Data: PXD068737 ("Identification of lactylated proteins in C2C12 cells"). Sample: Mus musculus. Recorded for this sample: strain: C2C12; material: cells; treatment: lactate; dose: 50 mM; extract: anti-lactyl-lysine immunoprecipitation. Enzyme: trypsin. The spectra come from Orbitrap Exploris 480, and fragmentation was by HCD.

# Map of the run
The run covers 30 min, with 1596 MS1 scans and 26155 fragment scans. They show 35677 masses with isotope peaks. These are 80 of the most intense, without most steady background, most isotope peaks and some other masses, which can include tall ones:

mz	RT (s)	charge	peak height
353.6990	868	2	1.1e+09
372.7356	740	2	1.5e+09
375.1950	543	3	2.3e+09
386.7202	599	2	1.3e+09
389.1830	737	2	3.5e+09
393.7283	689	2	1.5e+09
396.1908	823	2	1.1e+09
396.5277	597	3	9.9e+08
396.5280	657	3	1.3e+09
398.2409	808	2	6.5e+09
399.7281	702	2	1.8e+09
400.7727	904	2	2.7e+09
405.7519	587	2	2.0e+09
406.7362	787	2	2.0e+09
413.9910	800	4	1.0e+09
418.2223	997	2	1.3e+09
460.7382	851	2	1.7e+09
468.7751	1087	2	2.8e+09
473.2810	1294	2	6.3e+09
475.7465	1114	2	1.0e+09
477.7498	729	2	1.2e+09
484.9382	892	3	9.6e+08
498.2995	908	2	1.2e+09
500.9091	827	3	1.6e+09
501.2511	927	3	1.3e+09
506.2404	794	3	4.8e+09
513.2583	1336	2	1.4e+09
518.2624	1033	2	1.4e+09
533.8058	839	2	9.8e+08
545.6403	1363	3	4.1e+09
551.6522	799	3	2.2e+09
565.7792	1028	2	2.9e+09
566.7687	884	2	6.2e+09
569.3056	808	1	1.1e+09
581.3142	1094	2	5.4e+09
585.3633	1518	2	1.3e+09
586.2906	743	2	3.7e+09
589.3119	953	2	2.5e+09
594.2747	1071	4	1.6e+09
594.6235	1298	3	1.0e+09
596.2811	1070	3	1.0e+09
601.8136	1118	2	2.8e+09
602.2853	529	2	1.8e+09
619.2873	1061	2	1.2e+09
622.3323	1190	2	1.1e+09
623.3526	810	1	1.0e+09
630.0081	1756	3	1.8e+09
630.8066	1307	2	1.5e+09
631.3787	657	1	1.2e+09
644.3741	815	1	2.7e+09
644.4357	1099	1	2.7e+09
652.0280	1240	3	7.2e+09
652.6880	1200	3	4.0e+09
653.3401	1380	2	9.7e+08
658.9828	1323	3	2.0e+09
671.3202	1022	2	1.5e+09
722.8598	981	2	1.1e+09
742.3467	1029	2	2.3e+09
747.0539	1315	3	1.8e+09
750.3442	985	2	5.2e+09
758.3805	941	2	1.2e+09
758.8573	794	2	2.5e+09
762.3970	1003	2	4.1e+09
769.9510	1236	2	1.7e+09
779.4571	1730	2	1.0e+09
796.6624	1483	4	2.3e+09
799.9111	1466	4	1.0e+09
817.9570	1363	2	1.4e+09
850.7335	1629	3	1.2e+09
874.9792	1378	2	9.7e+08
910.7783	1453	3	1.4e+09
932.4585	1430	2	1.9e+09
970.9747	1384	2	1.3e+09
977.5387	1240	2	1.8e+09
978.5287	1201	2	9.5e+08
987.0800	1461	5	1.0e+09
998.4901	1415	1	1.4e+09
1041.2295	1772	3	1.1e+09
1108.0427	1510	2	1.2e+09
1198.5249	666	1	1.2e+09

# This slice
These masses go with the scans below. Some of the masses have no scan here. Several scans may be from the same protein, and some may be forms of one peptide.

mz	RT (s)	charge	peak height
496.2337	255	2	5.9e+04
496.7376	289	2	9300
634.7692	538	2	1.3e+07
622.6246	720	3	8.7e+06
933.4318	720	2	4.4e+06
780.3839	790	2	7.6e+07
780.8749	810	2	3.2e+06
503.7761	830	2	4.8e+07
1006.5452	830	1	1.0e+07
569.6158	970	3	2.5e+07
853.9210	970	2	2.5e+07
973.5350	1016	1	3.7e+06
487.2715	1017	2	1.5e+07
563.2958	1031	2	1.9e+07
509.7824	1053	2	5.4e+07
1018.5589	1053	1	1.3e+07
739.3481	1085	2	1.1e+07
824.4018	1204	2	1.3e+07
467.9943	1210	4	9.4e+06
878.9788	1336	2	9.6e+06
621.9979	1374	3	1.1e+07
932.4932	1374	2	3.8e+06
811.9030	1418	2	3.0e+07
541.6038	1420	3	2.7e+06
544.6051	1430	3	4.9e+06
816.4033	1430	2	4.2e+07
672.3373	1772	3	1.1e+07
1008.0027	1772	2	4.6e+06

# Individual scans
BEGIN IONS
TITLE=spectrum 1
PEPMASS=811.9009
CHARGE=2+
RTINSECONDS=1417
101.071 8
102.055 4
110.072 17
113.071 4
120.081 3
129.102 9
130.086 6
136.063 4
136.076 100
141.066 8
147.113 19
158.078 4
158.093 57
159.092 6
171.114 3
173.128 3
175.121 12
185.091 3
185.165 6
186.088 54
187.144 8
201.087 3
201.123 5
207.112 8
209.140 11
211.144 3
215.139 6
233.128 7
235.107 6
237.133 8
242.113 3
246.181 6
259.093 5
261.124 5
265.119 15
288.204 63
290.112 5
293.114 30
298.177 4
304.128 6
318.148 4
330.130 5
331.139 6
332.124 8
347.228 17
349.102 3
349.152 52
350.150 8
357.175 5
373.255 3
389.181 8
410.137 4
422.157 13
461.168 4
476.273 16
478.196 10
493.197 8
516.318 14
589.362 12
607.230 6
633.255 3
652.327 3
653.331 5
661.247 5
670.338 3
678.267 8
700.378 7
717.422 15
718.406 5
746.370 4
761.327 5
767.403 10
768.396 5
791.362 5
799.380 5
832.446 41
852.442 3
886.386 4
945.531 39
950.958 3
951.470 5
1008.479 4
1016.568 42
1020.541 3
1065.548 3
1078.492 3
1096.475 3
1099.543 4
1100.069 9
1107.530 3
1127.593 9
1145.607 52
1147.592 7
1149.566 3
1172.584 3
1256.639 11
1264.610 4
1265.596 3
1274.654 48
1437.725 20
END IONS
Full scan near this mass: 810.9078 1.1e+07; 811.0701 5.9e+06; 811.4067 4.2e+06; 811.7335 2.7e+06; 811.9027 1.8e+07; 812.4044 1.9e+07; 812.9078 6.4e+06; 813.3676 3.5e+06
Assignments: y1 +K = 147.113, y2 +V = 246.181, y3 +T = 347.228, y4 +E = 476.273, y5 +L = 589.362, y6 +Q = 717.422, y7 +D = 832.446, y8 +L = 945.531, y9 +A = 1016.568, y10 +E = 1145.607, y11 +E = 1274.654, y12 +Y = 1437.725, b2 +NA = 186.088, b3 +Y = 349.152, b4 +E = 478.196, b7 +EAL = 791.362, y1-H2O = 129.102, y1-NH3 = 130.086, y10-H2O = 1127.593, y11-H2O = 1256.639, y13-NH3++ = 746.370, b3-H2O = 331.139, b3-NH3 = 332.124, b4-NH3 = 461.168, b6-NH3 = 661.247, a2 = 158.093, internal-TV-CO = 173.128, internal-EA = 201.087, internal-TV = 201.123, internal-AY-CO = 207.112, internal-AY = 235.107, internal-EE = 259.093, internal-YE-CO = 265.119, internal-YE = 293.114, internal-EEA = 330.130, internal-YEE = 422.157, internal-AYEE = 493.197, Imm-Q = 101.071, Imm-E = 102.055, Imm-Y = 136.076
First choice: NAYEEALDQLETVK
Confidence: secure
Protein: Myosin-3 (Myh3, P13541)

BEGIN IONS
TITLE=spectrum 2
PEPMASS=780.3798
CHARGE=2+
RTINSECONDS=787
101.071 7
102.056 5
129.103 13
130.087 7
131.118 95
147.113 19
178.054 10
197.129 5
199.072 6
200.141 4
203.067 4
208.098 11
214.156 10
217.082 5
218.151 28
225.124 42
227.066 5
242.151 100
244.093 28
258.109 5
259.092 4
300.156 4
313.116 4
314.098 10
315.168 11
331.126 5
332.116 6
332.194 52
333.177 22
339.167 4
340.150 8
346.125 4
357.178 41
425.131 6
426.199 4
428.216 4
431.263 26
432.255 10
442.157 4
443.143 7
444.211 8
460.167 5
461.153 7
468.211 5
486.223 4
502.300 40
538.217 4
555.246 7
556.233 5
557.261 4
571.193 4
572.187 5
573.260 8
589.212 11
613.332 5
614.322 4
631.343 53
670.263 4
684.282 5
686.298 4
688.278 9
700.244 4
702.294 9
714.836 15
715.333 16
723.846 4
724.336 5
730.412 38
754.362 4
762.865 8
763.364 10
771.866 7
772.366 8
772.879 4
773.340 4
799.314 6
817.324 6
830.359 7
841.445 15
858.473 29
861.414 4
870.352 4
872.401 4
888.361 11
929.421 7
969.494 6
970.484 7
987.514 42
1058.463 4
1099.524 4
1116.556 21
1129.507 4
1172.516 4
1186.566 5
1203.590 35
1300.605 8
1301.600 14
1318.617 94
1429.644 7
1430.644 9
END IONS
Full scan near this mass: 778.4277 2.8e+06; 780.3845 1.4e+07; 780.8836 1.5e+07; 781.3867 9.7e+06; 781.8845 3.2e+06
Assignments: y1 +K = 147.113, y2 +A = 218.151, y3 +N = 332.194, y4 +V = 431.263, y5 +A = 502.300, y6 +E = 631.343, y7 +V = 730.412, y8 +Q = 858.473, y9 +E = 987.514, y10 +E = 1116.556, y11 +S = 1203.590, y12 +D = 1318.617, y13++ +Q = 723.846, b2 +LQ = 242.151, b3 +D = 357.178, b4 +S = 444.211, b6 +EE = 702.294, b7 +Q = 830.359, b8 +V = 929.421, b9 +E = 1058.463, b10 +A = 1129.507, y1-H2O = 129.103, y1-NH3 = 130.087, y2-H2O = 200.141, y3-NH3 = 315.168, y6-H2O = 613.332, y6-NH3 = 614.322, y8-NH3 = 841.445, y9-NH3 = 970.484, y10-NH3 = 1099.524, y11-NH3 = 1186.566, y12-H2O = 1300.605, y12-NH3 = 1301.600, y13-NH3 = 1429.644, y13-H2O++ = 714.836, y13-NH3++ = 715.333, b2-NH3 = 225.124, b3-H2O = 339.167, b3-NH3 = 340.150, b4-H2O = 426.199, b5-H2O = 555.246, b6-H2O = 684.282, a2 = 214.156, p-NH3++ = 771.866, internal-SE-H2O = 199.072, internal-DS = 203.067, internal-SE = 217.082, internal-QD = 244.093, internal-EQ = 258.109, internal-EE = 259.092, internal-VEA = 300.156, internal-QDS-H2O = 313.116, internal-QDS = 331.126, internal-SEE = 346.125, internal-QVEA = 428.216, internal-QDSE = 460.167, internal-DSEE = 461.153, internal-EEQV = 486.223, Imm-Q = 101.071, Imm-E = 102.056, p-NH3++ isotope = 772.366, y13-NH3 isotope = 1430.644
First choice: LQDSEEQVEAVNAK
Confidence: probable
Protein: Myosin-3 (Myh3, P13541)

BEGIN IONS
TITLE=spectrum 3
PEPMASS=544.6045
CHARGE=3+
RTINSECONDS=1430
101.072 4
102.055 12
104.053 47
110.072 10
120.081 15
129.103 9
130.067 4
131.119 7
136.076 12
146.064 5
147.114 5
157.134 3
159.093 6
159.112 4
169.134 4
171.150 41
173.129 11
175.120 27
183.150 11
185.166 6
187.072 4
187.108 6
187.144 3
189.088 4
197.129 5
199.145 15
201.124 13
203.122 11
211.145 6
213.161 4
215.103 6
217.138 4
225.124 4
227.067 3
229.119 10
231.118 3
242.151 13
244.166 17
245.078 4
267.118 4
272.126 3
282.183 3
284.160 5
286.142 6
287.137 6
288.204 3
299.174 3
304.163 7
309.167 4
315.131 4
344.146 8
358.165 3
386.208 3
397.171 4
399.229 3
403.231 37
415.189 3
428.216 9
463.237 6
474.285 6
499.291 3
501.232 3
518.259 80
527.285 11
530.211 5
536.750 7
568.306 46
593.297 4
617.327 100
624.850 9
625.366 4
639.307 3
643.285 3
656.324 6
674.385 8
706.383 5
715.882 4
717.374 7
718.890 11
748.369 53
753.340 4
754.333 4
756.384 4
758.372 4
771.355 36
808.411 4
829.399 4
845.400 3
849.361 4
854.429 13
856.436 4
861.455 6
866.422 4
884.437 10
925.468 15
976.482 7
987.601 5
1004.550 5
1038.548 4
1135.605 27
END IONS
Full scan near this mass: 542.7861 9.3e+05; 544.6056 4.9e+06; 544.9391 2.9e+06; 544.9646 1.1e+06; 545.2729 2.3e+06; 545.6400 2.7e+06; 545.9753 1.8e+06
Assignments: y1 +R = 175.120, y2 +E = 304.163, y3 +V = 403.231, y4 +D = 518.259, y5 +V = 617.327, y5++ = 309.167, y6 +M = 748.369, y7 +L = 861.455, y8 +D = 976.482, b2 +LQ = 242.151, b3 +G = 299.174, b4 +E = 428.216, b5 +V = 527.285, b6 +E = 656.324, b7 +D = 771.355, b8 +L = 884.437, y2-NH3 = 287.137, y3-NH3 = 386.208, y4-NH3 = 501.232, b2-NH3 = 225.124, b6-NH3 = 639.307, b7-H2O = 753.340, b7-NH3 = 754.333, b8-H2O = 866.422, a5 = 499.291, internal-GE = 187.072, internal-VD-CO = 187.108, internal-EV-CO = 201.124, internal-MV-CO = 203.122, internal-VD = 215.103, internal-ED-H2O = 227.067, internal-EV = 229.119, internal-MV = 231.118, internal-ED = 245.078, internal-GEV = 286.142, internal-QGE = 315.131, internal-VED = 344.146, internal-EVE = 358.165, Imm-Q = 101.072, Imm-E = 102.055, Imm-M = 104.053
First choice: LQGEVEDLMVDVER
Confidence: secure
Protein: Myosin-3 (Myh3, P13541)

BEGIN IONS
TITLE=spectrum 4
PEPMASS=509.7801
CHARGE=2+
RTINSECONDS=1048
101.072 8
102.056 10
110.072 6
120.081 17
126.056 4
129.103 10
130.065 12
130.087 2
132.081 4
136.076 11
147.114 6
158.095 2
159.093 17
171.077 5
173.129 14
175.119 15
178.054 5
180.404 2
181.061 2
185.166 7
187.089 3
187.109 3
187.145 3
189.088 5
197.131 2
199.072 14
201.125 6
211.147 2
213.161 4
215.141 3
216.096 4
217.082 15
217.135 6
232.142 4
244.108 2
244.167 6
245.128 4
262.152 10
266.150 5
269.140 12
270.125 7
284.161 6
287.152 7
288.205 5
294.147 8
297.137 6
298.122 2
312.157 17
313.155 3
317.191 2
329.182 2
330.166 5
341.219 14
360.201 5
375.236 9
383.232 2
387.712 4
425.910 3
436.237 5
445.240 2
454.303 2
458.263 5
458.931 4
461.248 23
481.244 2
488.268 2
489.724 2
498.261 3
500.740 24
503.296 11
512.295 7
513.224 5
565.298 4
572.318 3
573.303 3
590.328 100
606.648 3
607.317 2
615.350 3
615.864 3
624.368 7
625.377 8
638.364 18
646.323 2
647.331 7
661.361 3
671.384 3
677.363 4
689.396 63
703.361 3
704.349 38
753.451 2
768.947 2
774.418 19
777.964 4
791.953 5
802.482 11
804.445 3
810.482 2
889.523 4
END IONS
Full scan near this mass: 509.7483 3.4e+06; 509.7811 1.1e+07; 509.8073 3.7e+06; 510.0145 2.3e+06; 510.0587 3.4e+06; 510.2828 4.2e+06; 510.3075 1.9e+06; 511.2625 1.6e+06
Assignments: y1 +R = 175.119, y2 +S = 262.152, y3 +L = 375.236, y4 +Q = 503.296, y5 +S = 590.328, y6 +V = 689.396, y7 +I = 802.482, b2 +ES = 217.082, b3 +I = 330.166, y1-NH3 = 158.095, y2-NH3 = 245.128, y5-H2O = 572.318, y5-NH3 = 573.303, y5-NH3++ = 287.152, y6-H2O = 671.384, b2-H2O = 199.072, b3-H2O = 312.157, b5-H2O = 498.261, a1 = 102.056, a2 = 189.088, internal-SQL = 329.182, Imm-Q = 101.072
First choice: ESIVSQLSR
Confidence: secure
Protein: Myosin-3 (Myh3, P13541)

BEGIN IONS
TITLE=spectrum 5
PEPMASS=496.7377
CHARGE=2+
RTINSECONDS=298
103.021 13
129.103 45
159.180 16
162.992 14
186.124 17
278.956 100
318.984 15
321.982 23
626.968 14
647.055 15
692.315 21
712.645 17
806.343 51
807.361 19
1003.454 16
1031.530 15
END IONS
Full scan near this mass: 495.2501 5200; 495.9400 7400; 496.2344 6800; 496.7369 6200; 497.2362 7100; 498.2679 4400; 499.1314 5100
Assignments: y5 = 692.315, y6 +N = 806.343, b2 +GK = 186.124
First choice: GKNEEMQR via the M+1 peak
Confidence: favoured
Protein: Myosin-3 (Myh3, P13541), if the peptide is right

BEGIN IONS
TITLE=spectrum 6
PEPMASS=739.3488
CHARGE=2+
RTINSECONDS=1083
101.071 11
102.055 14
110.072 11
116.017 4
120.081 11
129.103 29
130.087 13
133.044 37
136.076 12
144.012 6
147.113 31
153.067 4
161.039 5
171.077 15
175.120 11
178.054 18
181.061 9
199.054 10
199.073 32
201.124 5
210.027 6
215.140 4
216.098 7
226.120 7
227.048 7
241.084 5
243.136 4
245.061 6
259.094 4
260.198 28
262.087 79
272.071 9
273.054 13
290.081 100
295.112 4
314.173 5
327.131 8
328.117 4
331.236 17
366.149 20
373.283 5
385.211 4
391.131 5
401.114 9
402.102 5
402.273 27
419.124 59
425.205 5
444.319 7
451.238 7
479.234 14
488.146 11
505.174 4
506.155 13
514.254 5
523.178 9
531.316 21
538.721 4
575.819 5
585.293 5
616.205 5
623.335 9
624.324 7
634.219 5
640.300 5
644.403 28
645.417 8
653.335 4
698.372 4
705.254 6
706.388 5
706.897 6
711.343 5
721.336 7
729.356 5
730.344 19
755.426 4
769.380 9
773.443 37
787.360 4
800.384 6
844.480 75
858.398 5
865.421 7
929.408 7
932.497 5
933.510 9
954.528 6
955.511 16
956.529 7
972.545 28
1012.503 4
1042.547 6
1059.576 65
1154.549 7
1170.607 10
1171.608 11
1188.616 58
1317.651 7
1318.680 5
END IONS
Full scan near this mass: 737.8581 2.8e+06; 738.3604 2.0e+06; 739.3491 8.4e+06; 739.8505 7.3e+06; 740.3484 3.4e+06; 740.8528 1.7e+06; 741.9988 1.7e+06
Assignments: y1 +K = 147.113, y2 +L = 260.198, y3 +A = 331.236, y4 +A = 402.273, y5 +E = 531.316, y6 +L = 644.403, y7 +E = 773.443, y8 +A = 844.480, y9 +Q = 972.545, y10 +S = 1059.576, y11 +E = 1188.616, y12 +E = 1317.651, b2 +C(cam)E = 290.081, b3 +E = 419.124, b4 +S = 506.155, b5 +Q = 634.219, b6 +A = 705.254, y1-H2O = 129.103, y1-NH3 = 130.087, y7-H2O = 755.426, y9-H2O = 954.528, y9-NH3 = 955.511, y10-NH3 = 1042.547, y11-H2O = 1170.607, b2-H2O = 272.071, b3-H2O = 401.114, b4-H2O = 488.146, b5-H2O = 616.205, a1 = 133.044, a2 = 262.087, a3 = 391.131, p-H2O++ = 730.344, internal-EL-CO = 215.140, internal-SQ = 216.098, internal-EE-H2O = 241.084, internal-EL = 243.136, internal-EE = 259.094, internal-AEL = 314.173, internal-LEAA = 385.211, Imm-Q = 101.071, Imm-E = 102.055, y11-H2O isotope = 1171.608
First choice: C(cam)EESQAELEAALK
Confidence: secure
Protein: Myosin-3 (Myh3, P13541)

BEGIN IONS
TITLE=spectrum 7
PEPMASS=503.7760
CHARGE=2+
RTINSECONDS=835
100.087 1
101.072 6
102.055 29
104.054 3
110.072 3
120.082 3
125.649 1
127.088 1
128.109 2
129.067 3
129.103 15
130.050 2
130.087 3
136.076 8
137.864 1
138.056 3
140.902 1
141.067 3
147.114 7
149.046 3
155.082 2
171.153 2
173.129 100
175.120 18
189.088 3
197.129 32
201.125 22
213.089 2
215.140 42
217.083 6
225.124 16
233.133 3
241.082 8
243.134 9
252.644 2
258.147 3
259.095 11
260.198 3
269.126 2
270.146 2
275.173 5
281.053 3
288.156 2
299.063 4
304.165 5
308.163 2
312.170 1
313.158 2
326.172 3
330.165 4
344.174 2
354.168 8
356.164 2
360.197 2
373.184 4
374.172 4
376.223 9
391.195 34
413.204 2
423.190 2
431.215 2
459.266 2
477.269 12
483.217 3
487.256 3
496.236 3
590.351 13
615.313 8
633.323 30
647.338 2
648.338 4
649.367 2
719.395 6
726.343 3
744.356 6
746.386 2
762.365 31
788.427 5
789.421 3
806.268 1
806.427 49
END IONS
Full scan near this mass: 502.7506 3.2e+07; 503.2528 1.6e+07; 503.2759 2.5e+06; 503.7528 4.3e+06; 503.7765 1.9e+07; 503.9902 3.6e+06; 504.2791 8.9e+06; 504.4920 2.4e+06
Assignments: y1 +K = 147.114, y2 +Q = 275.173, y3 +T = 376.223, y4 +T = 477.269, y5 +L = 590.351, y6 +E = 719.395, y6++ = 360.197, y7 +S = 806.427, b2 +SL = 201.125, b3 +S = 288.156, y1-H2O = 129.103, y1-NH3 = 130.087, y2-NH3 = 258.147, y7-H2O = 788.427, b3-H2O = 270.146, a2 = 173.129, internal-LSE = 330.165, internal-SELT = 431.215, Imm-Q = 101.072, Imm-E = 102.055
First choice: SLSELTTQK
Confidence: secure
Protein: Myosin-3 (Myh3, P13541)

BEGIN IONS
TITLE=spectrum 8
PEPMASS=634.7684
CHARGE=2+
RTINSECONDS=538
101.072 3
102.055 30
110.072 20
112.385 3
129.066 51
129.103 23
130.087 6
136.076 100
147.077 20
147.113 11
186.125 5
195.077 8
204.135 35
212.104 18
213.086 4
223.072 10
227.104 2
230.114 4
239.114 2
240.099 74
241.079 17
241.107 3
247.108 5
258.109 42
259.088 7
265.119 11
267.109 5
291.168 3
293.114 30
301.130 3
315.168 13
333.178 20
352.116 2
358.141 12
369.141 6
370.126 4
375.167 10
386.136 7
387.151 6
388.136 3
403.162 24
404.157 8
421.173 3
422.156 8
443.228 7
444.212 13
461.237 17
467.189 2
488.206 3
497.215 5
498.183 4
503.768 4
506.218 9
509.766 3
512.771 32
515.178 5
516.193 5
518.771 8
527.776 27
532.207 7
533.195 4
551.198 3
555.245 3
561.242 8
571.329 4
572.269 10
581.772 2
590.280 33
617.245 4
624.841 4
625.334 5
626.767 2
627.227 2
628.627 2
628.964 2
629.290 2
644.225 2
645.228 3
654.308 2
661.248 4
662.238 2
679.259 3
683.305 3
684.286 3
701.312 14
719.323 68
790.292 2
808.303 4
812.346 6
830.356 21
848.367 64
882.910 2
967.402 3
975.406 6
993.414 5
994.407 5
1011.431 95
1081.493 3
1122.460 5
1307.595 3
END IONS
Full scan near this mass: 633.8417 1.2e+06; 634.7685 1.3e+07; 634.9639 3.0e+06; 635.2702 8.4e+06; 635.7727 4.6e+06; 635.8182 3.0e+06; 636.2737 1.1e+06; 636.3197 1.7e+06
Assignments: y1 +K = 147.113, y2 +G = 204.135, y3 +E = 333.178, y4 +Q = 461.237, y5 +E = 590.280, y6 +E = 719.323, y7 +E = 848.367, y8 +Y = 1011.431, y8++ = 506.218, b2 +EQ = 258.109, b3 +Y = 421.173, b5 +EE = 679.259, b6 +E = 808.303, y1-H2O = 129.103, y1-NH3 = 130.087, y2-H2O = 186.125, y3-H2O = 315.168, y4-H2O = 443.228, y4-NH3 = 444.212, y5-H2O = 572.269, y6-H2O = 701.312, y7-H2O = 830.356, y8-H2O = 993.414, y8-NH3 = 994.407, y8-H2O++ = 497.215, y9-NH3 = 1122.460, y9-H2O++ = 561.242, b2-H2O = 240.099, b3-H2O = 403.162, b4-H2O = 532.207, b4-NH3 = 533.195, b5-H2O = 661.248, b5-NH3 = 662.238, b6-H2O = 790.292, a1 = 102.055, a2 = 230.114, internal-YE-CO = 265.119, internal-YE = 293.114, internal-EEQ-H2O = 369.141, internal-EEE-H2O = 370.126, internal-EEQ = 387.151, internal-EEE = 388.136, internal-YEE = 422.156, internal-EEEQ = 516.193, internal-YEEE = 551.198, Imm-Q = 101.072, Imm-Y = 136.076
First choice: EQYEEEQEGK
Confidence: secure
Protein: Myosin-3 (Myh3, P13541) (or a close relative)

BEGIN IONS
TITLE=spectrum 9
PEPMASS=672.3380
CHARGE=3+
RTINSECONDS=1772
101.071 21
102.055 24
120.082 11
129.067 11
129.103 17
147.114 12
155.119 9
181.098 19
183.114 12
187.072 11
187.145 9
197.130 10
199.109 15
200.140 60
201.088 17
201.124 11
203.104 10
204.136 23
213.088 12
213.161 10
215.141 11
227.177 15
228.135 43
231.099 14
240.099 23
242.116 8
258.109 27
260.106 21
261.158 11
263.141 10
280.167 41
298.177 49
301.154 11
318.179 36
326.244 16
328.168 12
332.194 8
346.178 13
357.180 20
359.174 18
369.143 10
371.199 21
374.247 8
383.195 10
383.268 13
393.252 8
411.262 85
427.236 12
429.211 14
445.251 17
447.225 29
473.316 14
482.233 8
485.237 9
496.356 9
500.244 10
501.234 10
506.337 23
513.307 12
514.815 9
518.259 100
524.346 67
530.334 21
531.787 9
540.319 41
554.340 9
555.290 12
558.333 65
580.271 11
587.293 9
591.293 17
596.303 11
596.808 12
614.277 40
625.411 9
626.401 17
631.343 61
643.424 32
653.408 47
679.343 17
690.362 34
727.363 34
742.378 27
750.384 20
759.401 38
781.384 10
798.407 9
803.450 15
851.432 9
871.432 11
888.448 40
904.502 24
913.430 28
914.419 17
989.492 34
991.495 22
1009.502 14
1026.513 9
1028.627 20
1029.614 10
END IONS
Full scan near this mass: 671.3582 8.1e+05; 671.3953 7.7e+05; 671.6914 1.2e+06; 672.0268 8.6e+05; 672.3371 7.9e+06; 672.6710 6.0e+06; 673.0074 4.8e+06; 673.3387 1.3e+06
Assignments: y1 +K = 147.114, y2 +G = 204.136, y3 +N = 318.179, y4 +E = 447.225, y5 +A = 518.259, y6 +I = 631.343, y7 +Q = 759.401, y8 +E = 888.448, y9 +T = 989.492, b2 +NL = 228.135, b3 +E = 357.180, b4 +Q = 485.237, b5 +E = 614.277, b6 +I = 727.363, b7 +A = 798.407, b8 +D = 913.430, b9 +L = 1026.513, y1-H2O = 129.103, y3-NH3 = 301.154, y4-H2O = 429.211, y5-H2O = 500.244, y5-NH3 = 501.234, y7-NH3 = 742.378, y7-H2O++ = 371.199, b7-NH3 = 781.384, a2 = 200.140, Imm-Q = 101.071, Imm-E = 102.055
First choice: NLEQEIADLTEQIAENGK
Confidence: secure
Protein: Myosin-3 (Myh3, P13541)

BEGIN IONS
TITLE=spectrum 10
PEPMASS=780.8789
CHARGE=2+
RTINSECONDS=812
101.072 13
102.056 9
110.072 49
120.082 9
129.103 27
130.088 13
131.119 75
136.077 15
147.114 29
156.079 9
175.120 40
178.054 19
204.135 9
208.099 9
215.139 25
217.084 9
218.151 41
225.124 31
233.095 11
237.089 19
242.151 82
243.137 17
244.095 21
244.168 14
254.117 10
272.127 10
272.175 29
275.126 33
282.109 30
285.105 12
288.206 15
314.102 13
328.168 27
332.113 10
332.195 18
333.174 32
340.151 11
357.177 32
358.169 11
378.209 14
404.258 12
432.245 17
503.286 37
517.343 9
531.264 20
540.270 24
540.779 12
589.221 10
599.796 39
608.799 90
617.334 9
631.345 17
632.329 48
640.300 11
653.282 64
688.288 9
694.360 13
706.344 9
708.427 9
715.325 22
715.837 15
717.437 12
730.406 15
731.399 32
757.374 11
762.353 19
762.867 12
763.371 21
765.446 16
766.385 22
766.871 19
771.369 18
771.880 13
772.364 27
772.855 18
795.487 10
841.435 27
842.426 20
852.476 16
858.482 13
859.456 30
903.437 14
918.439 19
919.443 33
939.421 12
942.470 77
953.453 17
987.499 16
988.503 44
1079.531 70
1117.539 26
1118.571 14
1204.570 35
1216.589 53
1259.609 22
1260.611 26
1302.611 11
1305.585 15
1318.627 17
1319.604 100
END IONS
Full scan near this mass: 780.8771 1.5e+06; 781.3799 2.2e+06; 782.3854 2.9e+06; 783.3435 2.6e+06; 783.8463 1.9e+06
Against scan 2, this peptide measures about 1.00 Da heavier. The peaks in common include that scan's b2, b3, y1 and y2. Moved by the same mass: scan 2's y5 to 503.286, y6 to 632.329, y7 to 731.399, y8 to 859.456, y9 to 988.503.
Assignments: y1 +K = 147.114, y2 +A = 218.151, y3 +N(deam) = 333.174, y4 +V = 432.245, y5 +A = 503.286, y6 +E = 632.329, y7 +V = 731.399, y8 +Q = 859.456, y9 +E = 988.503, y10 +E = 1117.539, y11 +S = 1204.570, y12 +D = 1319.604, b2 +LQ = 242.151, b3 +D = 357.177, y1-H2O = 129.103, y1-NH3 = 130.088, y8-H2O = 841.435, y8-NH3 = 842.426, y13-H2O++ = 715.325, b2-NH3 = 225.124, b3-NH3 = 340.151, p-H2O++ = 771.880, p-NH3++ = 772.364, internal-DSE-H2O = 314.102, internal-DSE = 332.113, Imm-Q = 101.072, Imm-E = 102.056
First choice: LQDSEEQVEAVN(deam)AK
Confidence: probable
Protein: Myosin-3 (Myh3, P13541)

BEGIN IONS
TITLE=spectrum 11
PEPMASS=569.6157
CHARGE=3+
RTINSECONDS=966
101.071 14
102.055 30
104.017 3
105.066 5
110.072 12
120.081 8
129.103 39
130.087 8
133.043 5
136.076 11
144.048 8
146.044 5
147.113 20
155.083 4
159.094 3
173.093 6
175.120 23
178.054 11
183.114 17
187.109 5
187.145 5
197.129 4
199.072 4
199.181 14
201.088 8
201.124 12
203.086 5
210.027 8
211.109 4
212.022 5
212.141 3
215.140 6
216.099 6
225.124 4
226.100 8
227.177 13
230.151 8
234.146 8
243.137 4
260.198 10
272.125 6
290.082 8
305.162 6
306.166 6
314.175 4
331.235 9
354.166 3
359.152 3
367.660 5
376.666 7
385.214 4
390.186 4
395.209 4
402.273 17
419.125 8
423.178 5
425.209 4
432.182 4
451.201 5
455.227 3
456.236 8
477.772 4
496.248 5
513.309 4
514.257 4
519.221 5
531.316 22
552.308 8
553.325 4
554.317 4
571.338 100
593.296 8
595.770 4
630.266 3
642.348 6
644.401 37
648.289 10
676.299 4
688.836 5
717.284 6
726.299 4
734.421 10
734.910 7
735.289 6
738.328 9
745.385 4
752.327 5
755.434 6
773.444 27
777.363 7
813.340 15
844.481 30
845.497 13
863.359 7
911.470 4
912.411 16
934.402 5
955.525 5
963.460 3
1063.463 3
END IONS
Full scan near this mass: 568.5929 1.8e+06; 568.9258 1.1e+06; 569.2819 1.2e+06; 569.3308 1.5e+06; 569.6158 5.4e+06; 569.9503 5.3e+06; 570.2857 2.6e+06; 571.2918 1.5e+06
Relative to scan 6, this peptide measures about 229.14 Da heavier. The peaks in common include scan 6's y1, y2, y3, y4, y5, y6, y7 and y8. Moved by the same mass: scan 6's b2 to 519.221 (b4 here), b5 to 863.359 (b7 here), b6 to 934.402 (b8 here).
Assignments: y1 +K = 147.113, y2 +L = 260.198, y3 +A = 331.235, y4 +A = 402.273, y5 +E = 531.316, y6 +L = 644.401, y7 +E = 773.444, y8 +A = 844.481, b2 +TK = 230.151, b3 +C(cam) = 390.186, b4 +E = 519.221, b7 +ESQ = 863.359, b7++ = 432.182, b8 +A = 934.402, y1-H2O = 129.103, y1-NH3 = 130.087, y5-H2O = 513.309, y7-H2O = 755.434, y9-H2O++ = 477.772, b2-H2O = 212.141, b6-H2O = 717.284, b6-H2O++ = 359.152, b7-H2O++ = 423.178, internal-EAA = 272.125, internal-AEL = 314.175, internal-C(cam)EE = 419.125, Imm-Q = 101.071, Imm-E = 102.055, Imm-C(cam) = 133.043
First choice: TKC(cam)EESQAELEAALK
Confidence: secure
Protein: Myosin-3 (Myh3, P13541)

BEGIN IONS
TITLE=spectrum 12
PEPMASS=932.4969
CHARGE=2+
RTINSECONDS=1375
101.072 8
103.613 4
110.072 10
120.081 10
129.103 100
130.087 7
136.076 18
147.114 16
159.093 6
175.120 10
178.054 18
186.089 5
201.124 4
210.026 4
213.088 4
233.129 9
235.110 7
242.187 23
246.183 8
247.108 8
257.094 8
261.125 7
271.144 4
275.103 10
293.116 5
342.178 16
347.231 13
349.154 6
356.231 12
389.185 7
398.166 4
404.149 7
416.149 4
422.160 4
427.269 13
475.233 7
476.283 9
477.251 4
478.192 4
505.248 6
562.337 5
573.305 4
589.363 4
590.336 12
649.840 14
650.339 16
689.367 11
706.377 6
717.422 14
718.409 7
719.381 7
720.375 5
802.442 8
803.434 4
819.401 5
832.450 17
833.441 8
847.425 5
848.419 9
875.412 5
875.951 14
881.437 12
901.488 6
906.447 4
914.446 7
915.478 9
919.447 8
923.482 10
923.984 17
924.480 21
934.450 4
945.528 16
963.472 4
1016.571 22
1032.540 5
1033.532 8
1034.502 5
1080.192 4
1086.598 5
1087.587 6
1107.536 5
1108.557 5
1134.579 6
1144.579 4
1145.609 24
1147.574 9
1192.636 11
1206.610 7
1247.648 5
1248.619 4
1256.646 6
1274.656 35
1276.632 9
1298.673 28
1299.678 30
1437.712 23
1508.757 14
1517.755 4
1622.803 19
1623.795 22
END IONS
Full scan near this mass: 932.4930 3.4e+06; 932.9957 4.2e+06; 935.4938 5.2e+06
Relative to scan 1, the neutral mass is about 241.19 Da heavier. The peaks in common include scan 1's y5, y6, y7, y8, y9, y10, y11 and y12. Shifted by that mass: scan 1's b2 to 427.269 (b4 here), b3 to 590.336 (b5 here), b4 to 719.381 (b6 here), b7 to 1032.540 (b9 here).
Assignments: y1 +K = 147.114, y2 +V = 246.183, y3 +T = 347.231, y5 +LE = 589.363, y6 +Q = 717.422, y7 +D = 832.450, y8 +L = 945.528, y9 +A = 1016.571, y10 +E = 1145.609, y10++ = 573.305, y11 +E = 1274.656, y12 +Y = 1437.712, y13 +A = 1508.757, y14 +N = 1622.803, y15++ +K = 875.951, b2 +LK = 242.187, b3 +N = 356.231, b4 +A = 427.269, b5 +Y = 590.336, b6 +E = 719.381, b7 +E = 848.419, b8 +A = 919.447, b9 +L = 1032.540, b10 +D = 1147.574, b13 +QLE = 1517.755, y1-H2O = 129.103, y1-NH3 = 130.087, y11-H2O = 1256.646, a5 = 562.337, p-H2O++ = 923.482, p-NH3++ = 923.984, internal-NAY = 349.154, internal-YEE-H2O = 404.149, internal-YEE = 422.160, internal-KNAY = 477.251, Imm-Q = 101.072, Imm-Y = 136.076, p-NH3++ isotope = 924.480, y14 isotope = 1623.795
First choice: LKNAYEEALDQLETVK
Confidence: secure
Protein: Myosin-3 (Myh3, P13541)

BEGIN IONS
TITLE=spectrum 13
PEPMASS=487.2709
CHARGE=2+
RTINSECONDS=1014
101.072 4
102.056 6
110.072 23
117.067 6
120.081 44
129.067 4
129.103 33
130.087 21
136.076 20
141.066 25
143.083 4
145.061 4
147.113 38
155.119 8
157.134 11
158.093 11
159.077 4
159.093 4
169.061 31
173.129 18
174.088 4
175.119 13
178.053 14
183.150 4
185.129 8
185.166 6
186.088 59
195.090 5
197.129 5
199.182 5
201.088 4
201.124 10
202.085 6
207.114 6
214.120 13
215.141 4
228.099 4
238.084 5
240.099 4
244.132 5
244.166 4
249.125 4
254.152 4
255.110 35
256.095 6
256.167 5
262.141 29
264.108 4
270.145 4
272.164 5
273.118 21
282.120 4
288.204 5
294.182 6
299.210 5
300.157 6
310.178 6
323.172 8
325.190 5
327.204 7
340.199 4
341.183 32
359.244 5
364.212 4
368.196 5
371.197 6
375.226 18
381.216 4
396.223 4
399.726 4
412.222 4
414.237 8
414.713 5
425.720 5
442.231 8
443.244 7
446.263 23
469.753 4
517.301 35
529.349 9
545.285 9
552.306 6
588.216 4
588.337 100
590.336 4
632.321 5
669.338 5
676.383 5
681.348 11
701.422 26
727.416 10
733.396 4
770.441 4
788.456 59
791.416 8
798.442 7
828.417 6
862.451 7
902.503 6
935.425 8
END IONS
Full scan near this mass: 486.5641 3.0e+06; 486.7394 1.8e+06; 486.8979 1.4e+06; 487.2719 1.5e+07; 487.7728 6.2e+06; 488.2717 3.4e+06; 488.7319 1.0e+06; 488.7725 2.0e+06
Assignments: y1 +K = 147.113, y2 +D = 262.141, y3 +L = 375.226, y4 +A = 446.263, y5 +A = 517.301, y6 +A = 588.337, y7 +L = 701.422, y8 +S = 788.456, y9 +N = 902.503, b2 +AN = 186.088, b3 +S = 273.118, y1-H2O = 129.103, y1-NH3 = 130.087, y2-H2O = 244.132, y8-H2O = 770.441, y9-NH3++ = 443.244, b2-NH3 = 169.061, b3-H2O = 255.110, b3-NH3 = 256.095, b4-H2O = 368.196, a2 = 158.093, internal-AA = 143.083, internal-SL-CO = 173.129, internal-NS-CO = 174.088, internal-SL = 201.124, internal-NS = 202.085, internal-AAA = 214.120, internal-SLA-H2O = 254.152, internal-LAA = 256.167, internal-SLA = 272.164, internal-LAAA = 327.204, internal-AALD = 371.197
First choice: ANSLAAALDK
Confidence: secure
Protein: Myosin-3 (Myh3, P13541)
Likely also present: LADM(ox)GIAIR, 2+, precursor 488.27. Ions: y1 = 175.119, b2 = 185.129, y2 = 288.204, b3 = 300.157, y3 = 359.244, y5 = 529.349, y6 = 676.383, y7 = 791.416, y8 = 862.451

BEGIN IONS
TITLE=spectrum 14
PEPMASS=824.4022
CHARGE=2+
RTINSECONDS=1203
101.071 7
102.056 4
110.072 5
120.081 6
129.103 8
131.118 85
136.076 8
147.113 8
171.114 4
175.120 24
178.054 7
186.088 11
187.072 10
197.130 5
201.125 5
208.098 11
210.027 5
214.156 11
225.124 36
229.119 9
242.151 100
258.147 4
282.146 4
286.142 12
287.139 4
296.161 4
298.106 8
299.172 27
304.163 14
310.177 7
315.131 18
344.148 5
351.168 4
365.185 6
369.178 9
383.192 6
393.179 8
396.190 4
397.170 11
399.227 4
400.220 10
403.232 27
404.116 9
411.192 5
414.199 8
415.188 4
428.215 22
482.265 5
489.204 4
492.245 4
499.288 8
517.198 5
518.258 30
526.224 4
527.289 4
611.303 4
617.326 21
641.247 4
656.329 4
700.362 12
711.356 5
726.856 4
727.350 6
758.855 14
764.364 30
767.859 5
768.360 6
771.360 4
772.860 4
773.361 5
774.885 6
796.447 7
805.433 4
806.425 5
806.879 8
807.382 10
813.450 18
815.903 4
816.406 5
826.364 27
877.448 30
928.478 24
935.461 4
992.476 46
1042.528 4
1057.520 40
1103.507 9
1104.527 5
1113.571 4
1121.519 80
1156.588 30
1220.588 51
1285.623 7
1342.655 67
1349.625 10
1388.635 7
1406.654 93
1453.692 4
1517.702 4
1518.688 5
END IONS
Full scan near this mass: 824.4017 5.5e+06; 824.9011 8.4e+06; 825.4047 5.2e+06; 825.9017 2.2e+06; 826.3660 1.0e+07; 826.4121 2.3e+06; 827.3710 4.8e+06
Against scan 3, this peptide measures about 16.00 Da heavier. The peaks in common include scan 3's b5, b6, b7, y1, y2, y3, y4 and y5. Moved by the same mass: scan 3's y6 to 764.364, y7 to 877.448, y8 to 992.476.
Assignments: y1 +R = 175.120, y2 +E = 304.163, y3 +V = 403.232, y4 +D = 518.258, y5 +V = 617.326, y6 +M(ox) = 764.364, y7 +L = 877.448, y8 +D = 992.476, y9 +E = 1121.519, y10 +V = 1220.588, y11 +E = 1349.625, y12 +G = 1406.654, y13++ +Q = 767.859, b2 +LQ = 242.151, b3 +G = 299.172, b4 +E = 428.215, b5 +V = 527.289, b6 +E = 656.329, b7 +D = 771.360, y2-NH3 = 287.139, y6-CH4SO = 700.362, y7-CH4SO = 813.450, y8-CH4SO = 928.478, y9-CH4SO = 1057.520, y9-H2O = 1103.507, y10-CH4SO = 1156.588, y11-CH4SO = 1285.623, y12-CH4SO = 1342.655, y12-H2O = 1388.635, y13-H2O++ = 758.855, b2-NH3 = 225.124, b3-NH3 = 282.146, b4-NH3 = 411.192, a2 = 214.156, a4 = 400.220, a5 = 499.288, internal-QG = 186.088, internal-GE = 187.072, internal-EV-CO = 201.125, internal-EV = 229.119, internal-GEV = 286.142, internal-QGE = 315.131, internal-VED = 344.148, internal-QGEV = 414.199, Imm-Q = 101.071, Imm-E = 102.056, y13++ isotope = 768.360
First choice: LQGEVEDLM(ox)VDVER
Confidence: secure
Protein: Myosin-3 (Myh3, P13541)

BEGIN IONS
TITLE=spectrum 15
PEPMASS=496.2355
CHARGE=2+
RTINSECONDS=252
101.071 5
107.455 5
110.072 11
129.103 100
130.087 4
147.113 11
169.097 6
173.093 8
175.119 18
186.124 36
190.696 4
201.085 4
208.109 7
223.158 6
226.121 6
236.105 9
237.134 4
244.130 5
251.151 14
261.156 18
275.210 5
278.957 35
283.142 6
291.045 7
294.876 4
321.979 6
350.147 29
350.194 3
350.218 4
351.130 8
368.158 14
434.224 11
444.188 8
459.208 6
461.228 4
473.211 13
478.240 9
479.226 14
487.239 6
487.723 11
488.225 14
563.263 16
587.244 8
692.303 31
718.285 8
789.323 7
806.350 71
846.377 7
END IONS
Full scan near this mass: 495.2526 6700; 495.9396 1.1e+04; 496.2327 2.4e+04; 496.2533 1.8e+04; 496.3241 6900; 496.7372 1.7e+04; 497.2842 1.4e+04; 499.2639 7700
Assignments: y1 +R = 175.119, y3 +MQ = 434.224, y4 +E = 563.263, y5 +E = 692.303, y6 +N = 806.350, b2 +GK = 186.124, y6-NH3 = 789.323, y7-NH3++ = 459.208, b2-NH3 = 169.097, b3-NH3 = 283.142, p-NH3++ = 487.723, Imm-Q = 101.071, p-NH3++ isotope = 488.225
First choice: GKNEEMQR
Confidence: secure
Protein: Myosin-3 (Myh3, P13541)

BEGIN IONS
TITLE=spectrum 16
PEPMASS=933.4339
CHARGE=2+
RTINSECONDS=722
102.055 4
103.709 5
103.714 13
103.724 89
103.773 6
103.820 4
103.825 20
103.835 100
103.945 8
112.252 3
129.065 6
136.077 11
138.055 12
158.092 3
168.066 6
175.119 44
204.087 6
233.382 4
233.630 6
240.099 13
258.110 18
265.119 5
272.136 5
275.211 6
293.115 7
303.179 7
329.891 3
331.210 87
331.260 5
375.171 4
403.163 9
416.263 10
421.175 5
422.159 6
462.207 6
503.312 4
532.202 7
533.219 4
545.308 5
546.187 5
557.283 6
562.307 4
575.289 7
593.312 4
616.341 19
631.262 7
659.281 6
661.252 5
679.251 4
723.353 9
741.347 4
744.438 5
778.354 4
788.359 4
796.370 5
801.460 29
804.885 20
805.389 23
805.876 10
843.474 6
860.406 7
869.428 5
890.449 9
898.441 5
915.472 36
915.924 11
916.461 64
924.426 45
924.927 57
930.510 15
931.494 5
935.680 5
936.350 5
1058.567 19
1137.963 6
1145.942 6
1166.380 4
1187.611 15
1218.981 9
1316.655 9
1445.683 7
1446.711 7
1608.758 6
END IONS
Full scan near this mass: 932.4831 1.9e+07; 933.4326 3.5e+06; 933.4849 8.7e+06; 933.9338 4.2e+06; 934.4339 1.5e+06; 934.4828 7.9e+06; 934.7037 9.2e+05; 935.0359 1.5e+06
Relative to scan 8, the neutral mass is about 597.33 Da heavier. Recurring here: scan 8's b2, b3 and b5. Moved by the same mass: scan 8's y1 to 744.438 (y6 here), y2 to 801.460 (y7 here), y3 to 930.510 (y8 here), y4 to 1058.567 (y9 here), y5 to 1187.611 (y10 here).
Assignments: y1 +R = 175.119, y2 +Q = 303.179, y3 +L = 416.263, y4 +E = 545.308, y5 +A = 616.341, y6 +K = 744.438, y7 +G = 801.460, y8 +E = 930.510, y9 +Q = 1058.567, y10 +E = 1187.611, y11 +E = 1316.655, y12 +E = 1445.683, y12++ = 723.353, y13 +Y = 1608.758, y13++ = 804.885, b2 +EQ = 258.110, b3 +Y = 421.175, b5 +EE = 679.251, b7 +EQ = 936.350, y1-NH3 = 158.092, y13-NH3++ = 796.370, y14-NH3++ = 860.406, b2-H2O = 240.099, b3-H2O = 403.163, b4-H2O = 532.202, b5-H2O = 661.252, a1 = 102.055, p-H2O++ = 924.426, p-NH3++ = 924.927, internal-YEE = 422.159, Imm-Y = 136.077, y13++ isotope = 805.389
First choice: EQYEEEQEGKAELQR
Confidence: secure
Protein: Myosin-3 (Myh3, P13541) (or a close relative)

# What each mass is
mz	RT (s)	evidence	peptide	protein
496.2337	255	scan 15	GKNEEMQR	Myh3
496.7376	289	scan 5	GKNEEMQR via the M+1 peak (uncertain)	Myh3, if the peptide is right
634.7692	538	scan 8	EQYEEEQEGK	Myh3 (or a close relative)
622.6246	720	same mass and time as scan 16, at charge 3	EQYEEEQEGKAELQR	Myh3 (or a close relative)
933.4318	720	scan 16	EQYEEEQEGKAELQR	Myh3 (or a close relative)
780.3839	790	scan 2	LQDSEEQVEAVNAK	Myh3
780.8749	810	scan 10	LQDSEEQVEAVN(deam)AK	Myh3
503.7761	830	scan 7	SLSELTTQK	Myh3
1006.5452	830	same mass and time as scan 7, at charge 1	SLSELTTQK	Myh3
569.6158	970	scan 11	TKC(cam)EESQAELEAALK	Myh3
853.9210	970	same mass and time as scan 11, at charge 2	TKC(cam)EESQAELEAALK	Myh3
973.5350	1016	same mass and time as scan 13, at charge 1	ANSLAAALDK	Myh3
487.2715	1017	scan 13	ANSLAAALDK	Myh3
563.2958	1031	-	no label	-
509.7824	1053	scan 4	ESIVSQLSR	Myh3
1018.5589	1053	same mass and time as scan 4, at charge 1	ESIVSQLSR	Myh3
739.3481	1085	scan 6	C(cam)EESQAELEAALK	Myh3
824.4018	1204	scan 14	LQGEVEDLM(ox)VDVER	Myh3
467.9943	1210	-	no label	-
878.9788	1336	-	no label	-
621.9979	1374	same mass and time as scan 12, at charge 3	LKNAYEEALDQLETVK	Myh3
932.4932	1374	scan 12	LKNAYEEALDQLETVK	Myh3
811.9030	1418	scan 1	NAYEEALDQLETVK	Myh3
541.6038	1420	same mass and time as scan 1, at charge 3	NAYEEALDQLETVK	Myh3
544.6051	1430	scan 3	LQGEVEDLMVDVER	Myh3
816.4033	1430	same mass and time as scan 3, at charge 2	LQGEVEDLMVDVER	Myh3
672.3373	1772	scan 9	NLEQEIADLTEQIAENGK	Myh3
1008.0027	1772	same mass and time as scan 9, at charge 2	NLEQEIADLTEQIAENGK	Myh3

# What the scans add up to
- Scans 1, 2, 3, 4, 6, 7, 8, 9, 10, 11, 12, 13, 14, 15 and 16: 13 peptides of Myosin-3 (Myh3, P13541). These scans cover residues 1262-1278, 1296-1304, 1346-1360, 1398-1411, 1422-1445, 1459-1473, 1485-1500 and 1505-1522 of its 1940 residues. 2 of the peptides could also come from a close relative. Scan 5 may belong here too.